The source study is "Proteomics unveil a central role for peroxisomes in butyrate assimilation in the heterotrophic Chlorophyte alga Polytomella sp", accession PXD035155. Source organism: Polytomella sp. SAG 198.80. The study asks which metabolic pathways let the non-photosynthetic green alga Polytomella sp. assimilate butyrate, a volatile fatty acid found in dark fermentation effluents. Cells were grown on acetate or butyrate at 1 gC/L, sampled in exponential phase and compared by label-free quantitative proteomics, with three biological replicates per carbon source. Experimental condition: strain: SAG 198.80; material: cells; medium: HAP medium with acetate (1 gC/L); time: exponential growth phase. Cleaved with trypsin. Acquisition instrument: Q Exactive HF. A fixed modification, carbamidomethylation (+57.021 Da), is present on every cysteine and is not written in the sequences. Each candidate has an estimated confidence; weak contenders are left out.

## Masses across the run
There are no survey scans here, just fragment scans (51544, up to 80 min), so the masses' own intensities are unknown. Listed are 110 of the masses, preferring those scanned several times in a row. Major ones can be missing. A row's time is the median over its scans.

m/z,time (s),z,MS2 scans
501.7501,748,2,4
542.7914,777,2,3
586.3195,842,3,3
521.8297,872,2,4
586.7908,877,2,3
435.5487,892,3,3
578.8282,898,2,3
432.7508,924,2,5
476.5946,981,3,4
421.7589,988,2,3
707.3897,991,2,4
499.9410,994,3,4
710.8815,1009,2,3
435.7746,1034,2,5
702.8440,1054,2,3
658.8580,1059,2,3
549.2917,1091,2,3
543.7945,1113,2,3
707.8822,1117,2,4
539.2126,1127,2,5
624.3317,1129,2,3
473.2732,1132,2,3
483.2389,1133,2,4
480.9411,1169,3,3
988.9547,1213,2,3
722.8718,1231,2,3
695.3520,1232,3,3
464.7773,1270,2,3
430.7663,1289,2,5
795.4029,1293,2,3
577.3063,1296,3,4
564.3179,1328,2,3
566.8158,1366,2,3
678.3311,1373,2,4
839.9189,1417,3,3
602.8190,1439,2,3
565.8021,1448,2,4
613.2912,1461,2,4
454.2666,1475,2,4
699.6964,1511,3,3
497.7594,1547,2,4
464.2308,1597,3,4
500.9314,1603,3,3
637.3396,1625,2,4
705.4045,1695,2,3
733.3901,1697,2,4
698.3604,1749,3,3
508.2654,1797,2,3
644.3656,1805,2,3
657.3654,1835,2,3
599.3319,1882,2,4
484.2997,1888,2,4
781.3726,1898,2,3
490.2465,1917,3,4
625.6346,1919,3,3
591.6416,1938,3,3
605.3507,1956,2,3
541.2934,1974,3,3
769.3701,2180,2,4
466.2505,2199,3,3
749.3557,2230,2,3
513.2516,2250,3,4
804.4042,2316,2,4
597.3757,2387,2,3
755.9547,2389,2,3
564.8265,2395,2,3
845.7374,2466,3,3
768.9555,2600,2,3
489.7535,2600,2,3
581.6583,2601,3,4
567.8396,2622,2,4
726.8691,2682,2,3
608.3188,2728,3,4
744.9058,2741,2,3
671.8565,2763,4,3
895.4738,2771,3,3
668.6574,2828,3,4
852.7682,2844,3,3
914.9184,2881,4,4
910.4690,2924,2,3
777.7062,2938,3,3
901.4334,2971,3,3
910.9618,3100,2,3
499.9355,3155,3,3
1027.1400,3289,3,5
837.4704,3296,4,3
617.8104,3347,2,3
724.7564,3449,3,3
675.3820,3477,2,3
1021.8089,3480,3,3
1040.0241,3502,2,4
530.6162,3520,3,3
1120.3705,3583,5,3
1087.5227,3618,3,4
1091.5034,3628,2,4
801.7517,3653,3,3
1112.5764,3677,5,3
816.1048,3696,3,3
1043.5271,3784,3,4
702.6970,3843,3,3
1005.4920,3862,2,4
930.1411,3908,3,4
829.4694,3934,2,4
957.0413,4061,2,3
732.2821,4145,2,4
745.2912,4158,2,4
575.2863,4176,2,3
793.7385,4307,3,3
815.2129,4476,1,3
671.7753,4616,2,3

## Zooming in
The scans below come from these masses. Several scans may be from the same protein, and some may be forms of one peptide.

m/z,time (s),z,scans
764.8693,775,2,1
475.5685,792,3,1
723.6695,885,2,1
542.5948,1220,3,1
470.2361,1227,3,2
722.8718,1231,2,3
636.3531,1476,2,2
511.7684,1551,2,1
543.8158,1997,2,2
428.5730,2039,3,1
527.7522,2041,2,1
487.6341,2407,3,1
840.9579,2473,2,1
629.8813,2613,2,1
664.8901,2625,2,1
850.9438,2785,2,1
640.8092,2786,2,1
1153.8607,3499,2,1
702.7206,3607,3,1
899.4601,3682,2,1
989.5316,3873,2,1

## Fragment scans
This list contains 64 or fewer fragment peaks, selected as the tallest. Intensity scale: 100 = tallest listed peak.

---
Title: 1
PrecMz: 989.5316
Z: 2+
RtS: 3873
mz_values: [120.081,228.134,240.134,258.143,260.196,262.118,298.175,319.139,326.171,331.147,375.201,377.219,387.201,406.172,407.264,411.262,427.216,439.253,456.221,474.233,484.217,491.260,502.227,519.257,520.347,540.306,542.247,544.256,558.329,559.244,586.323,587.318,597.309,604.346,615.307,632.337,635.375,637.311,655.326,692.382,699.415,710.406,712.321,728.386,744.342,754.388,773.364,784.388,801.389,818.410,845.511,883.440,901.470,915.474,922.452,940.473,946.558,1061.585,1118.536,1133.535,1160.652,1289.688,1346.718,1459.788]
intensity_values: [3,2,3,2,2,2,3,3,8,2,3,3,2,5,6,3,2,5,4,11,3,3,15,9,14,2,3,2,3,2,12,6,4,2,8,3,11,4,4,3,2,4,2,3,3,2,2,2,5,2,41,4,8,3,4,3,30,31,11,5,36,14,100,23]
Best match: LSGFNLGEVDTPLDLFIK [firm, 99%]
Assigned peaks:
120.081	imm. F
228.134	internal NL
240.134	b3-H2O
258.143	b3
260.196	y2
262.118	internal FN
319.139	internal GFN
326.171	internal PLD
375.201	internal FNL
387.201	b4-H2O
406.172	internal SGFN
407.264	y3
427.216	internal DTPL
439.253	internal PLDL
491.260	a5
502.227	b5-NH3
519.257	b5
520.347	y4
586.323	internal PLDLF
604.346	a6
615.307	b6-NH3
632.337	b6
635.375	y5
845.511	y7
946.558	y8
1061.585	y9
1133.535	b11
1160.652	y10
1289.688	y11
1346.718	y12
1459.788	y13

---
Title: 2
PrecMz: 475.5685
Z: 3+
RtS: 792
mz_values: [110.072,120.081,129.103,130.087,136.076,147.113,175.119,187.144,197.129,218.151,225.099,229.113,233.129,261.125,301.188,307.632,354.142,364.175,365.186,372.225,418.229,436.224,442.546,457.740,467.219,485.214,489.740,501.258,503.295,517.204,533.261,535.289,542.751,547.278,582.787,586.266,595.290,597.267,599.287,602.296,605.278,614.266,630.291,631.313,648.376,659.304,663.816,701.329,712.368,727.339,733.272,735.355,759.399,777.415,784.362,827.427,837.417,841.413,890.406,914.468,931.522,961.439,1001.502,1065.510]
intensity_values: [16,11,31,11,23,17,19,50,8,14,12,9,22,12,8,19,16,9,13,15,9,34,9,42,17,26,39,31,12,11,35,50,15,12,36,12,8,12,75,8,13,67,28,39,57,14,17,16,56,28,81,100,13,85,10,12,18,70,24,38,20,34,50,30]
Best match: VPYSHELYAM(ox)AK [firm, 99%]
Assigned peaks:
110.072	imm. H
129.103	y1-H2O
130.087	y1-NH3
136.076	imm. Y
147.113	y1
197.129	b2
218.151	y2
301.188	y3-CH4SO
354.142	internal SHE
365.186	y3
372.225	y4-CH4SO
436.224	y4
442.546	y11+++
457.740	y8-CH4SO++
485.214	internal PYSH
489.740	y8++
501.258	y9-CH4SO++
517.204	internal YSHE
533.261	y9++
535.289	y5-CH4SO
599.287	y5
648.376	y6-CH4SO
712.368	y6
727.339	internal PYSHEL
777.415	y7-CH4SO
841.413	y7
961.439	y8-NH3
1001.502	y9-CH4SO
1065.510	y9

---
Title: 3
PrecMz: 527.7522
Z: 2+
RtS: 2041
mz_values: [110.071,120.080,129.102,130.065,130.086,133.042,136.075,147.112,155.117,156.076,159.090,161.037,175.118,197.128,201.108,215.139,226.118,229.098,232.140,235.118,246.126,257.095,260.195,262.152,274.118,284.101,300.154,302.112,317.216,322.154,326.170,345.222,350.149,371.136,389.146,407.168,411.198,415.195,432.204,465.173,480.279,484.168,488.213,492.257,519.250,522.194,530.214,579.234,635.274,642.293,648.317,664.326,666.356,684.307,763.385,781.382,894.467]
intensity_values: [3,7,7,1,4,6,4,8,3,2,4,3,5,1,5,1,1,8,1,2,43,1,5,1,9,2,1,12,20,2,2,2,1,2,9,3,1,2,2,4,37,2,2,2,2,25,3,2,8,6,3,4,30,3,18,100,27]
Best match: CLDWYGLK [firm, 99%]
Assigned peaks:
129.102	y1-H2O
130.086	y1-NH3
133.042	a1
136.075	imm. Y
147.112	y1
159.090	imm. W
246.126	a2
260.195	y2
274.118	b2
302.112	internal DW
317.216	y3
322.154	internal WY-CO
350.149	internal WY
371.136	b3-H2O
389.146	b3
407.168	internal WYG
415.195	internal LDW
465.173	internal DWY
480.279	y4
522.194	internal DWYG
666.356	y5
781.382	y6
894.467	y7

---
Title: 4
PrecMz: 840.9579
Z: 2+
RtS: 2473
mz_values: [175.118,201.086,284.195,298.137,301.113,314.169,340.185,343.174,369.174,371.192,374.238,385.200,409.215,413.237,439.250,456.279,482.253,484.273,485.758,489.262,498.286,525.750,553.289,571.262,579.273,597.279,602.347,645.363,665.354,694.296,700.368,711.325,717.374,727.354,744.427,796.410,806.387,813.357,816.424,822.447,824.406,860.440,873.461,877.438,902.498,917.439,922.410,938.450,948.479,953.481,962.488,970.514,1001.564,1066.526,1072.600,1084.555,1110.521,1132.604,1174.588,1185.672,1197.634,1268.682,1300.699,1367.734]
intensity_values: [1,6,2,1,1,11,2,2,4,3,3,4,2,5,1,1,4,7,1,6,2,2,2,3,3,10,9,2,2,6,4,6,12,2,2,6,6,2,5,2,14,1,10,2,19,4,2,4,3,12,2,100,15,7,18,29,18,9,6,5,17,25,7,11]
Best match: AEIVALNPGVDLDNIK [firm, 99%]
Assigned peaks:
201.086	b2
284.195	internal IVA
314.169	b3
369.174	internal PGVD
374.238	y3
413.237	b4
456.279	a5
484.273	b5
485.758	y9++
489.262	y4
602.347	y5
717.374	y6
873.461	y8
953.481	y9-NH3
970.514	y9
1084.555	y10
1197.634	y11
1268.682	y12
1367.734	y13

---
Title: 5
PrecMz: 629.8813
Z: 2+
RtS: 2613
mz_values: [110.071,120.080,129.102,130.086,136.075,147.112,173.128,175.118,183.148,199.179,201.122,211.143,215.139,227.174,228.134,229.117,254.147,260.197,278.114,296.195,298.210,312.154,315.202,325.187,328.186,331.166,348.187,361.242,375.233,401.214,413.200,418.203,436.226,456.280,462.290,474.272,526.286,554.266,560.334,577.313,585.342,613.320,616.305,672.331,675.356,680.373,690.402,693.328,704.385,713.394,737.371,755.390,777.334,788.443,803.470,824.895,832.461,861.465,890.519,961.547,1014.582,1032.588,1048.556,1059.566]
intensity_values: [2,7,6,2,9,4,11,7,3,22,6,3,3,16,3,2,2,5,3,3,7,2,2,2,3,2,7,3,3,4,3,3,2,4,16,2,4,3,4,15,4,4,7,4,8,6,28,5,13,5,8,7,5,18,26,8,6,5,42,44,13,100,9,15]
Best match: LLAASLLDTTIK [firm, 99%]
Assigned peaks:
129.102	y1-H2O
130.086	y1-NH3
147.112	y1
199.179	a2
215.139	internal TI
227.174	b2
229.117	internal LD
260.197	y2
298.210	b3
361.242	y3
456.280	b5
462.290	y4
577.313	y5
690.402	y6
890.519	y8
961.547	y9
1014.582	y10-H2O
1032.588	y10
Probably co-isolated: SLDGVLDVLNSK, 2+, precursor 630.34. Ions: b2 201.122, y3 348.187, y5 560.334, y7 788.443, y10 1059.566

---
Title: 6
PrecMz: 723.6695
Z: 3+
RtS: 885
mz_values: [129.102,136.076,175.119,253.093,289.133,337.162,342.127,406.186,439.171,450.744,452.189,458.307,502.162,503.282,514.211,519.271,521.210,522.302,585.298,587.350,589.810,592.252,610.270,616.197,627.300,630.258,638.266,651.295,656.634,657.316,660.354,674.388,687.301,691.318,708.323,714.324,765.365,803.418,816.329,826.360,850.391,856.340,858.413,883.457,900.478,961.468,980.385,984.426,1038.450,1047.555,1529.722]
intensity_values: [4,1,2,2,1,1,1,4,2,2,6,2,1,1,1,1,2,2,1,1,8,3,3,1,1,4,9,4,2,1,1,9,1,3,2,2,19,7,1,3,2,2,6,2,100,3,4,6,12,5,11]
Best match: AQHDWPEDCKPESEAIVR with an M+2 precursor [firm, 99%]
Assigned peaks:
175.119	y1
253.093	internal HD
289.133	internal CK
337.162	b3
342.127	internal PED
439.171	internal HDW
450.744	y8++
452.189	b4
458.307	y4
502.162	internal PEDC
514.211	internal PESEA
587.350	y5
610.270	a5
627.300	internal PESEAI
630.258	internal PEDCK
638.266	b5
656.634	y16+++
674.388	y6
708.323	y12-NH3++
765.365	y13++
803.418	y7
858.413	y14++
883.457	y8-NH3
900.478	y8
1529.722	y13

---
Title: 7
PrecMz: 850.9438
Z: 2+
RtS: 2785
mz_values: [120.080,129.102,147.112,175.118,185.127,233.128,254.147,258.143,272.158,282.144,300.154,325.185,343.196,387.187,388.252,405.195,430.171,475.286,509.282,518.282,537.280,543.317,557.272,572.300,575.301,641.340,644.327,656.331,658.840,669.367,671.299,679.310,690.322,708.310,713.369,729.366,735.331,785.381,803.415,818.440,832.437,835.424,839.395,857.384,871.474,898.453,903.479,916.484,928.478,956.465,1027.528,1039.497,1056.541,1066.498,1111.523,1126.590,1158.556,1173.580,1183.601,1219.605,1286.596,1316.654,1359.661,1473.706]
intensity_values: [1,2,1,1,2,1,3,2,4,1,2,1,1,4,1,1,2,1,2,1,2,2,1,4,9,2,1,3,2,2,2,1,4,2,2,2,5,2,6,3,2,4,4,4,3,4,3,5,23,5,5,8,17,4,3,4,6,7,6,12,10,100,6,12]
Best match: LASLPYQGTTSFFIR [firm, 99%]
Assigned peaks:
120.080	imm. F
175.118	y1
185.127	b2
254.147	b3-H2O
272.158	b3
669.367	y5
928.478	y8
1056.541	y9
1219.605	y10
1316.654	y11

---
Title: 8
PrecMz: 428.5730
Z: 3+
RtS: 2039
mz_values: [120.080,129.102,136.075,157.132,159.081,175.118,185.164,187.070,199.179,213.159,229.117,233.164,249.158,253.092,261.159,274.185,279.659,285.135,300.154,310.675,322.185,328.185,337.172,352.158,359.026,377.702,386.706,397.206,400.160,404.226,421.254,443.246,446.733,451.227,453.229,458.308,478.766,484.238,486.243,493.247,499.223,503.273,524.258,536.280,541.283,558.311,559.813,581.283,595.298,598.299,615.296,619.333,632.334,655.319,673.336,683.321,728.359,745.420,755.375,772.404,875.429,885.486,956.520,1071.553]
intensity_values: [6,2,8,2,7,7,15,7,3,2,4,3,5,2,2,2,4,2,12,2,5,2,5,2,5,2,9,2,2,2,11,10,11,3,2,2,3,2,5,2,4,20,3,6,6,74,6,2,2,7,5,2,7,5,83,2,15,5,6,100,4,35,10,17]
Best match: VIDALVDHFVR [firm, 99%]
Assigned peaks:
120.080	imm. F
175.118	y1
185.164	a2
187.070	internal DA
213.159	b2
229.117	internal ID
253.092	internal DH
274.185	y2
279.659	y4++
285.135	internal HF
300.154	internal IDA
328.185	b3
337.172	y5++
352.158	internal VDH
377.702	y6-H2O++
386.706	y6++
400.160	internal DHF
404.226	y3-NH3
421.254	y3
443.246	y7++
478.766	y8++
499.223	internal VDHF
536.280	y9++
541.283	y4-NH3
558.311	y4
673.336	y5
755.375	y6-NH3
772.404	y6
885.486	y7
956.520	y8
1071.553	y9

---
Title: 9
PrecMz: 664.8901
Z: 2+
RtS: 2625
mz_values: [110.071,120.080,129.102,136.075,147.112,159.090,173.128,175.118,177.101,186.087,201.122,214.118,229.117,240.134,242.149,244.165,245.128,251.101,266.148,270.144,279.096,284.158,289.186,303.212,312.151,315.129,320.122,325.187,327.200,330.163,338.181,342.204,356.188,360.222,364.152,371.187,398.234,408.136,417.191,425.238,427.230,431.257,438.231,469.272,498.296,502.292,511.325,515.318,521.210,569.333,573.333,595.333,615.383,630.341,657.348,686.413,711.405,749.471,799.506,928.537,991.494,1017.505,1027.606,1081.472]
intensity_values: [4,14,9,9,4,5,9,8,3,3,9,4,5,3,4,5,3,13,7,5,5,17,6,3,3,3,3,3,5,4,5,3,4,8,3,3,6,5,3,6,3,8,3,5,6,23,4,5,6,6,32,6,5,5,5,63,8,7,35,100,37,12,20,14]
Best match: LSTVEILAAAAAAK [firm, 99%]
Assigned peaks:
129.102	y1-H2O
147.112	y1
173.128	a2
201.122	b2
214.118	internal AAA
229.117	internal VE
284.158	b3-H2O
289.186	y3
312.151	internal TVE-H2O
327.200	internal LAAA
330.163	internal TVE
360.222	y4
417.191	internal STVE
431.257	y5
502.292	y6
573.333	y7
686.413	y8
799.506	y9
928.537	y10
1027.606	y11

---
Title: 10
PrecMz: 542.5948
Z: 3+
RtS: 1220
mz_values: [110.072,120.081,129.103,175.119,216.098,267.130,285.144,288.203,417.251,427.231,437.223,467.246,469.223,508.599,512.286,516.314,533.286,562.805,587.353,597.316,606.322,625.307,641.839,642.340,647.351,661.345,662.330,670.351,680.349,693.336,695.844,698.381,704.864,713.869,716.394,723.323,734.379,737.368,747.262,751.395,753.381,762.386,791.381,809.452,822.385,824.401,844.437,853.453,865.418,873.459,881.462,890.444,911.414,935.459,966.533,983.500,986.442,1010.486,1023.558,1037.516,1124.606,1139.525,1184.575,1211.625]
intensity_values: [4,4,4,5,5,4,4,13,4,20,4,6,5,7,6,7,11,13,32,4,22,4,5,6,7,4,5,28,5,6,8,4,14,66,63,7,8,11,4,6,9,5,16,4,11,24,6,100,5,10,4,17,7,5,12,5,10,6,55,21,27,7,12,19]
Best match: TNEPFFVEEEKEK [good, 90%]
Assigned peaks:
120.081	imm. F
129.103	y1-H2O
216.098	b2
533.286	y4
662.330	y5
791.381	y6
890.444	y7
1037.516	y8
1184.575	y9

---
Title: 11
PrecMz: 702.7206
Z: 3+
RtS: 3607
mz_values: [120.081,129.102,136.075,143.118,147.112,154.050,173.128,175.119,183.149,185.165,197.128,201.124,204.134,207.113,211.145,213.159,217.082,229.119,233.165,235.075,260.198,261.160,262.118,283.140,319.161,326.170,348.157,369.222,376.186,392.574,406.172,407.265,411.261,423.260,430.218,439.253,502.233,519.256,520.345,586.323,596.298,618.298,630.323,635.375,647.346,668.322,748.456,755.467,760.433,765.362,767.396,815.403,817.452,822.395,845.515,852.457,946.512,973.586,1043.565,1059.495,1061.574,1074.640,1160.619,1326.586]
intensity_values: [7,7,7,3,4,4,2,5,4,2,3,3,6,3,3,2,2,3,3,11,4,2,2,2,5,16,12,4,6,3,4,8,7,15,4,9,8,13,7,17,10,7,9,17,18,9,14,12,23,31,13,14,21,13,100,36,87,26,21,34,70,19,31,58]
Against scan 1, this peptide measures about 128.09 Da heavier. Recurring here: scan 1's y2, y3, y4, y5, y7 and y9. Moved by the same mass: that scan's b5 to 647.346 (b6 here), b6 to 760.433 (b7 here).
Best match: KLSGFNLGEVDTPLDLFIK [firm, 99%]
Assigned peaks:
120.081	imm. F
129.102	y1-H2O
147.112	y1
173.128	internal LS-CO
183.149	internal PL-CO
201.124	internal LS
204.134	y3++
211.145	internal PL
217.082	internal DT
229.119	internal EV
233.165	internal LF-CO
260.198	y2
261.160	internal LF
262.118	internal FN
326.170	internal PLD
376.186	internal DLF
406.172	internal SGFN
407.265	y3
423.260	y7++
439.253	internal PLDL
520.345	y4
586.323	internal PLDLF
630.323	b6-NH3
635.375	y5
647.346	b6
748.456	y6
760.433	b7
817.452	b8
845.515	y7
852.457	y15-NH3++
946.512	b9
1043.565	y9-H2O
1061.574	y9

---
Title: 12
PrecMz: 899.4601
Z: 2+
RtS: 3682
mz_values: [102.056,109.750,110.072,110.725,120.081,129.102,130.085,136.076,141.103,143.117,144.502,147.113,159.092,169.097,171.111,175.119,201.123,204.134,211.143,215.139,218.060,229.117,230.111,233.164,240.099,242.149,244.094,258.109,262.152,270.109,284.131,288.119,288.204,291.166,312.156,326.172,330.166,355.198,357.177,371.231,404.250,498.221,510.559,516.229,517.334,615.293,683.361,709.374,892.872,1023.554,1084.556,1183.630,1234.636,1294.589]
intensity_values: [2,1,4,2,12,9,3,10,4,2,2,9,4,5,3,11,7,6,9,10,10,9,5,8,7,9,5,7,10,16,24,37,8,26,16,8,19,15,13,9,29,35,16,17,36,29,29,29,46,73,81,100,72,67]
Best match: ADTLDVVEQYFLLSGK [firm, 99%]
Assigned peaks:
102.056	imm. E
120.081	imm. F
129.102	y1-H2O
130.085	y1-NH3
136.076	imm. Y
147.113	y1
201.123	internal LS
204.134	y2
215.139	internal TL
229.117	internal LD
230.111	internal EQ-CO
240.099	internal EQ-H2O
258.109	internal EQ
270.109	b3-H2O
288.119	b3
291.166	y3
312.156	internal DTL-H2O
330.166	internal DTL
357.177	internal VEQ
371.231	internal LLSG
404.250	y4
498.221	b5-H2O
516.229	b5
517.334	y5
615.293	b6
1183.630	y10

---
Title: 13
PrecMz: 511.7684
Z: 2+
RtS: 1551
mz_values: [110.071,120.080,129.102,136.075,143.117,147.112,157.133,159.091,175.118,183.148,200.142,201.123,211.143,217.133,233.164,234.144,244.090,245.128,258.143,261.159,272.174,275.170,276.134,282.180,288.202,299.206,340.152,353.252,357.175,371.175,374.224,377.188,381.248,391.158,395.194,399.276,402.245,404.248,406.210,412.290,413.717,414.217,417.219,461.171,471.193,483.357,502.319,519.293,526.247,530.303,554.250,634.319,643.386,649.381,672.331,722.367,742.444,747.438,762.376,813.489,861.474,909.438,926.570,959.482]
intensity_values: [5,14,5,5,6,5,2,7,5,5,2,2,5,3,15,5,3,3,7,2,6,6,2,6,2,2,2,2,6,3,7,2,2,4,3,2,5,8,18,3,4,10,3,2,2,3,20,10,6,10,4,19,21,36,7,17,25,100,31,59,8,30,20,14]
Best match: LFQDIMQK [firm, 99%]
Assigned peaks:
120.080	imm. F
129.102	y1-H2O
147.112	y1
233.164	a2
258.143	y2-NH3
261.159	b2
275.170	y2
357.175	internal QDI
391.158	internal FQD
406.210	y3
519.293	y4
634.319	y5
762.376	y6
909.438	y7

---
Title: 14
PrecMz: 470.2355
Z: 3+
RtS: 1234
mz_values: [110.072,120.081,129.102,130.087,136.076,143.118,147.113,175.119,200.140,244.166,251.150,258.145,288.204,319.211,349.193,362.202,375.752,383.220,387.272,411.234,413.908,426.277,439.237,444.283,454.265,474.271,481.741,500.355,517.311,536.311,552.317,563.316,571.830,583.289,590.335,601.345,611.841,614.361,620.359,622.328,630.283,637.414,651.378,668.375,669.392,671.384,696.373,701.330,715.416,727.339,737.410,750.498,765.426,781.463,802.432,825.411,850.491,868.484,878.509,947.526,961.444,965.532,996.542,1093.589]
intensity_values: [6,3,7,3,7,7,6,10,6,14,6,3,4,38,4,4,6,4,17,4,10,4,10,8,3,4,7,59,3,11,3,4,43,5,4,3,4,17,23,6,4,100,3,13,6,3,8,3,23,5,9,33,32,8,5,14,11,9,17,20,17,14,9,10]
Relative to scan 2, the neutral mass is about 16.00 Da lighter. The peaks in common include that scan's y1. Moved by the same mass, divided by the ion's charge: that scan's y3 to 349.193, y5 to 583.289, y6 to 696.373, y7 to 825.411, y8++ to 481.741.
Best match: VPYSHELYAMAK [good, 90%]
Assigned peaks:
110.072	imm. H
129.102	y1-H2O
130.087	y1-NH3
136.076	imm. Y
147.113	y1
200.140	y2-H2O
349.193	y3
481.741	y8++
583.289	y5
696.373	y6
825.411	y7

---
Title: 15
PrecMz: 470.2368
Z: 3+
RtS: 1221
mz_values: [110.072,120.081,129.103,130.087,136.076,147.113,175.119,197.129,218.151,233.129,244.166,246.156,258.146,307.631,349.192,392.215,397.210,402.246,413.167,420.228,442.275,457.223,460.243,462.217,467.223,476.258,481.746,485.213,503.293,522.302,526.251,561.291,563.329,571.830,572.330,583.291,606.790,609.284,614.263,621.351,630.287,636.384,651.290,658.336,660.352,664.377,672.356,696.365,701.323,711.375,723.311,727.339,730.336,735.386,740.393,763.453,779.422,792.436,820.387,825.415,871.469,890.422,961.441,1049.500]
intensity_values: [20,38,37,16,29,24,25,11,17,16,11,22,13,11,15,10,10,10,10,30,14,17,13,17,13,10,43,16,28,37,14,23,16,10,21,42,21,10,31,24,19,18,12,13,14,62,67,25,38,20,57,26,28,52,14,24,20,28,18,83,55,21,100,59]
Same precursor as scan 14 and at about the same time. The peaks in common include scan 14's y1, y3, y5, y6, y7 and y8++.
Best match: VPYSHELYAMAK [firm, 99%]
Assigned peaks:
110.072	imm. H
129.103	y1-H2O
130.087	y1-NH3
136.076	imm. Y
147.113	y1
197.129	b2
218.151	y2
349.192	y3
420.228	y4
467.223	internal SHEL
481.746	y8++
485.213	internal PYSH
583.291	y5
606.790	y10++
696.365	y6
727.339	internal PYSHEL
825.415	y7
1049.500	y9

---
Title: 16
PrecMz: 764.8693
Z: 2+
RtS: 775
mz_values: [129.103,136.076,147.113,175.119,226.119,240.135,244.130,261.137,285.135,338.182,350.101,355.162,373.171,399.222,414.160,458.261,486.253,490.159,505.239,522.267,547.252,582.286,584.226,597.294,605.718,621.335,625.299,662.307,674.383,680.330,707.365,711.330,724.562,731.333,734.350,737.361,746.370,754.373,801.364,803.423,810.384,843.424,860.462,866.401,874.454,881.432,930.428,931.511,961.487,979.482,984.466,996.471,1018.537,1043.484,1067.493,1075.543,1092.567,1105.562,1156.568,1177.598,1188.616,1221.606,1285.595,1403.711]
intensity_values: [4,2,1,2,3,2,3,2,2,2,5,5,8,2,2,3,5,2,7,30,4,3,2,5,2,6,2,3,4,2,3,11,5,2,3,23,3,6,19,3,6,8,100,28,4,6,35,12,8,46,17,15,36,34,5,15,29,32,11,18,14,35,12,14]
Best match: DKEILEGM(ox)GTTYR [firm, 99%]
Assigned peaks:
136.076	imm. Y
175.119	y1
226.119	b2-H2O
244.130	b2
338.182	y2
355.162	b3-H2O
373.171	b3
458.261	a4
486.253	b4
522.267	y4-H2O
597.294	y5
707.365	y12++
737.361	y7-CH4SO
801.364	y7
866.401	y8-CH4SO
979.482	y9-CH4SO
1043.484	y9
1092.567	y10-CH4SO
1156.568	y10
1221.606	y11-CH4SO
1285.595	y11

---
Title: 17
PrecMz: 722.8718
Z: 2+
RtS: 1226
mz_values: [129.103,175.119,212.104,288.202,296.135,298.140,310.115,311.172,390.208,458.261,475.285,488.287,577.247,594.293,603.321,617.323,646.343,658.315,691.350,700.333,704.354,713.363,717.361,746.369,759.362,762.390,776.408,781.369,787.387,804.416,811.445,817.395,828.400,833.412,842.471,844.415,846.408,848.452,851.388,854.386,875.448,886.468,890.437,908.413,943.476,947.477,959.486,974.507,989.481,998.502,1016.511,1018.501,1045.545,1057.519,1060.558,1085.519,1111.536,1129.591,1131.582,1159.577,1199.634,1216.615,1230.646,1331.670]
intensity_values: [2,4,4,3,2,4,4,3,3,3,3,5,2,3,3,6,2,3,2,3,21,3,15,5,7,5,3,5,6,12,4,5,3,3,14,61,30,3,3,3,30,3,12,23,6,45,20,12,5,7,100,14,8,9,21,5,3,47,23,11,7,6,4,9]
Best match: GGAGAALGGAATNVMAR [good, 90%]
Assigned peaks:
175.119	y1
296.135	b5-H2O
594.293	b9-H2O
691.350	y6
762.390	y7
890.437	y9
947.477	y10
1060.558	y11
1131.582	y12

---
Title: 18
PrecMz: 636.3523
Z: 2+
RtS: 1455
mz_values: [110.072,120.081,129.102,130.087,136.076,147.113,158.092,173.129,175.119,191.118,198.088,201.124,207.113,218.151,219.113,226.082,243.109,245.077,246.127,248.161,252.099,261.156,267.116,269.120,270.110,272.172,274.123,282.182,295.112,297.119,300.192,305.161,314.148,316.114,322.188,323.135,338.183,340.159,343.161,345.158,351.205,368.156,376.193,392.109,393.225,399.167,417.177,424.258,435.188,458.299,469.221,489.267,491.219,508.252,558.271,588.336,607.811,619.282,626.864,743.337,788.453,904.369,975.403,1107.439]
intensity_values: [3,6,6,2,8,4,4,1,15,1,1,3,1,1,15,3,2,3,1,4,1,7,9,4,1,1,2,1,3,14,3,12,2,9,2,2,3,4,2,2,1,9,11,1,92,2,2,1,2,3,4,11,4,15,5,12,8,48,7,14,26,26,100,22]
Best match: QNAAVSIVLDNK [firm, 99%]
Assigned peaks:
129.102	y1-H2O
130.087	y1-NH3
147.113	y1
226.082	b2-NH3
243.109	b2
261.156	y2
297.119	b3-NH3
314.148	b3
368.156	b4-NH3
489.267	y4
588.336	y5
788.453	y7

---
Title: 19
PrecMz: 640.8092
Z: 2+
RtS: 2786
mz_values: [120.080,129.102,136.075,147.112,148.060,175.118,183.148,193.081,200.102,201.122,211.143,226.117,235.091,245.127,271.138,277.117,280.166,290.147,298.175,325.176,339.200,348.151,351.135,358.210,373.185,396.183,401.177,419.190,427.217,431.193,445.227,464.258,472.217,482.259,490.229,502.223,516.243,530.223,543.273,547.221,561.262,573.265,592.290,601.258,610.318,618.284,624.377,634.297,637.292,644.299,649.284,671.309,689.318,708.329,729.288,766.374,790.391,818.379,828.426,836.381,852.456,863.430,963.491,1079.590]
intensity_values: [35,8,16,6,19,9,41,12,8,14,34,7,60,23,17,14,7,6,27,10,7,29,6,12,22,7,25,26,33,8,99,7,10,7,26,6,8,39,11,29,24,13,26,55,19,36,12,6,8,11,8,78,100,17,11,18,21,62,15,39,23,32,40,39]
Best match: QAAFEAAFPLSE [firm, 99%]
Assigned peaks:
120.080	imm. F
148.060	y1
183.148	internal PL-CO
200.102	b2
201.122	internal LS
211.143	internal PL
235.091	y2
245.127	internal FP
271.138	b3
277.117	internal FE
280.166	internal PLS-H2O
290.147	internal AAF
298.175	internal PLS
348.151	internal AFE
358.210	internal FPL
401.177	b4-NH3
419.190	internal AAFE
427.217	y4-H2O
445.227	y4
530.223	b5-NH3
592.290	y5
601.258	b6-NH3
618.284	b6
671.309	b7-H2O
689.318	b7
818.379	b8-H2O
836.381	b8

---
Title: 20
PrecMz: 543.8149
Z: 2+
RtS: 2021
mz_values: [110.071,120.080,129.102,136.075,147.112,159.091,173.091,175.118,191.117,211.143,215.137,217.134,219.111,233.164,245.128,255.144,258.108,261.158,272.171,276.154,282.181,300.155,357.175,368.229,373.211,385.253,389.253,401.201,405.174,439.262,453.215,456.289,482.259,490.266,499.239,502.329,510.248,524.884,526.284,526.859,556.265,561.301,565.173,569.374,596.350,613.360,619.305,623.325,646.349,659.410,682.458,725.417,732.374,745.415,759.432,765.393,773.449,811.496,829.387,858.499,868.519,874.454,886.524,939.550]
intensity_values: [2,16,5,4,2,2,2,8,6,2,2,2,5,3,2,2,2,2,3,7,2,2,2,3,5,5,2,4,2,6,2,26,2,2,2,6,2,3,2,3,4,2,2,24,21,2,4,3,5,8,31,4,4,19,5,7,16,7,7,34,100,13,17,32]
Best match: DLVLKLDDR [fair, 80%] / anything else [speculative, 20%]
Assigned peaks:
175.118	y1
405.174	y3
646.349	y5
759.432	y6
858.499	y7

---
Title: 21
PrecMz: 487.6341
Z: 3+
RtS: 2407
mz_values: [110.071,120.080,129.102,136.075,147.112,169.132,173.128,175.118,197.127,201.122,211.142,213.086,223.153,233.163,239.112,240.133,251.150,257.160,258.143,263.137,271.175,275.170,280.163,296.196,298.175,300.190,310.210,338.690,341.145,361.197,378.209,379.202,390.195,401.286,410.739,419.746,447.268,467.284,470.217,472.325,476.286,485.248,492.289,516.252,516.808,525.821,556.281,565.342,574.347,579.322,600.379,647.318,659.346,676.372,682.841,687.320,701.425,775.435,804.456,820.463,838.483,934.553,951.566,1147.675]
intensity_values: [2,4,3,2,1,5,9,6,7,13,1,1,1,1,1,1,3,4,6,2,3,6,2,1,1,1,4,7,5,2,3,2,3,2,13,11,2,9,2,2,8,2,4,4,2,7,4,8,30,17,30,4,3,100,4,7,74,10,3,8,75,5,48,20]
Best match: ISIPVLHTGAALLR [firm, 99%]
Assigned peaks:
110.071	imm. H
169.132	internal PV-CO
173.128	a2
175.118	y1
197.127	internal PV
201.122	b2
211.142	internal IP
223.153	internal LH-CO
239.112	internal HT
251.150	internal LH
271.175	y2-NH3
280.163	internal SIP-H2O
296.196	b3-H2O
298.175	internal SIP
310.210	internal IPV
401.286	y3
410.739	y8-H2O++
419.746	y8++
447.268	internal PVLH
467.284	y9-H2O++
472.325	y4
476.286	y9++
525.821	y10++
565.342	y11-H2O++
574.347	y11++
600.379	y6
701.425	y7
838.483	y8
951.566	y9

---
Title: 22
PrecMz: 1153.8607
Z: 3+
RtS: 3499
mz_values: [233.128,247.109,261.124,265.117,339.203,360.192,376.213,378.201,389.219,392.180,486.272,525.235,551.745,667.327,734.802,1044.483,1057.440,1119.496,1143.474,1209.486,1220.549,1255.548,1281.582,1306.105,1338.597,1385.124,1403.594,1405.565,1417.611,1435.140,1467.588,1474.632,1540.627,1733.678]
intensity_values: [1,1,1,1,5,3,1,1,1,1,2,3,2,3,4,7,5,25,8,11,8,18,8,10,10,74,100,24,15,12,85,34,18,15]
Best match: no confident match

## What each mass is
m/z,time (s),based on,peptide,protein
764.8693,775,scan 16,DKEILEGM(ox)GTTYR,LysM domain-containing protein (A0A7S0UNS3)
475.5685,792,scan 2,VPYSHELYAM(ox)AK,Uncharacterized protein (A0A7S0UMB8)
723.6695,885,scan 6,AQHDWPEDCKPESEAIVR with an M+2 precursor,Uncharacterized protein (A0A7S0UMB8)
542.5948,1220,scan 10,TNEPFFVEEEKEK,Small-subunit processome Utp12 domain-containing protein (A0A7S0USY5)
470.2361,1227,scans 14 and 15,VPYSHELYAMAK,Uncharacterized protein (A0A7S0UMB8)
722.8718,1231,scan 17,GGAGAALGGAATNVMAR,Bystin (A0A7S0YKP1)
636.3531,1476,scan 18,QNAAVSIVLDNK,MPN domain-containing protein (A0A7S0V8A5)
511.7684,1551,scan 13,LFQDIMQK,Uncharacterized protein (A0A7S0UMB8)
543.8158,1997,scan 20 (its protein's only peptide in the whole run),DLVLKLDDR (uncertain),"Helicase C-terminal domain-containing protein (A0A7S0YFH9), if the peptide is right (rests on one peptide)"
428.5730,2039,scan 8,VIDALVDHFVR,Bystin (A0A7S0YKP1)
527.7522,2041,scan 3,CLDWYGLK,Uncharacterized protein (A0A7S0UMB8)
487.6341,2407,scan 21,ISIPVLHTGAALLR,Bystin (A0A7S0YKP1)
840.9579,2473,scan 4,AEIVALNPGVDLDNIK,LysM domain-containing protein (A0A7S0UNS3)
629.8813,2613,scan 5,LLAASLLDTTIK,Small-subunit processome Utp12 domain-containing protein (A0A7S0USY5)
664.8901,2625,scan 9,LSTVEILAAAAAAK,Small-subunit processome Utp12 domain-containing protein (A0A7S0USY5)
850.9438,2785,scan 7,LASLPYQGTTSFFIR,Bystin (A0A7S0YKP1)
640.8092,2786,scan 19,QAAFEAAFPLSE,Uncharacterized protein (A0A7S0UMB8)
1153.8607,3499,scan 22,not assigned,-
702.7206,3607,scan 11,KLSGFNLGEVDTPLDLFIK,MPN domain-containing protein (A0A7S0V8A5)
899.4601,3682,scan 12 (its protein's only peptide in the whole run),ADTLDVVEQYFLLSGK,PRORP domain-containing protein (A0A7S0YJP1) (rests on one peptide)
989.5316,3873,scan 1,LSGFNLGEVDTPLDLFIK,MPN domain-containing protein (A0A7S0V8A5)

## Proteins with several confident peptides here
- Scans 1, 11 and 18: 3 peptides of MPN domain-containing protein (PPAR00522_LOCUS14595, A0A7S0V8A5, Polytomella parva). These scans cover residues 115-145 of its 203 residues.
- Scans 2, 3, 6, 13, 14, 15 and 19: 5 peptides of Uncharacterized protein (PPAR00522_LOCUS350, A0A7S0UMB8, Polytomella parva). These scans cover residues 5-16, 34-51, 56-63, 74-81 and 89-100 of its 100 residues.
- Scans 4 and 16: 2 peptides of LysM domain-containing protein (PPAR00522_LOCUS1652, A0A7S0UNS3, Polytomella parva). These scans cover residues 100-112 and 134-149 of its 217 residues.
- Scans 5, 9 and 10: 3 peptides of Small-subunit processome Utp12 domain-containing protein (PPAR00522_LOCUS7549, A0A7S0USY5, Polytomella parva). These scans cover residues 32-43, 174-186 and 280-293 of its 469 residues.
- Scans 7, 8, 17 and 21: 4 peptides of Bystin (PPAR00522_LOCUS11729, A0A7S0YKP1, Polytomella parva). These scans cover residues 365-393, 406-416 and 485-501 of its 508 residues.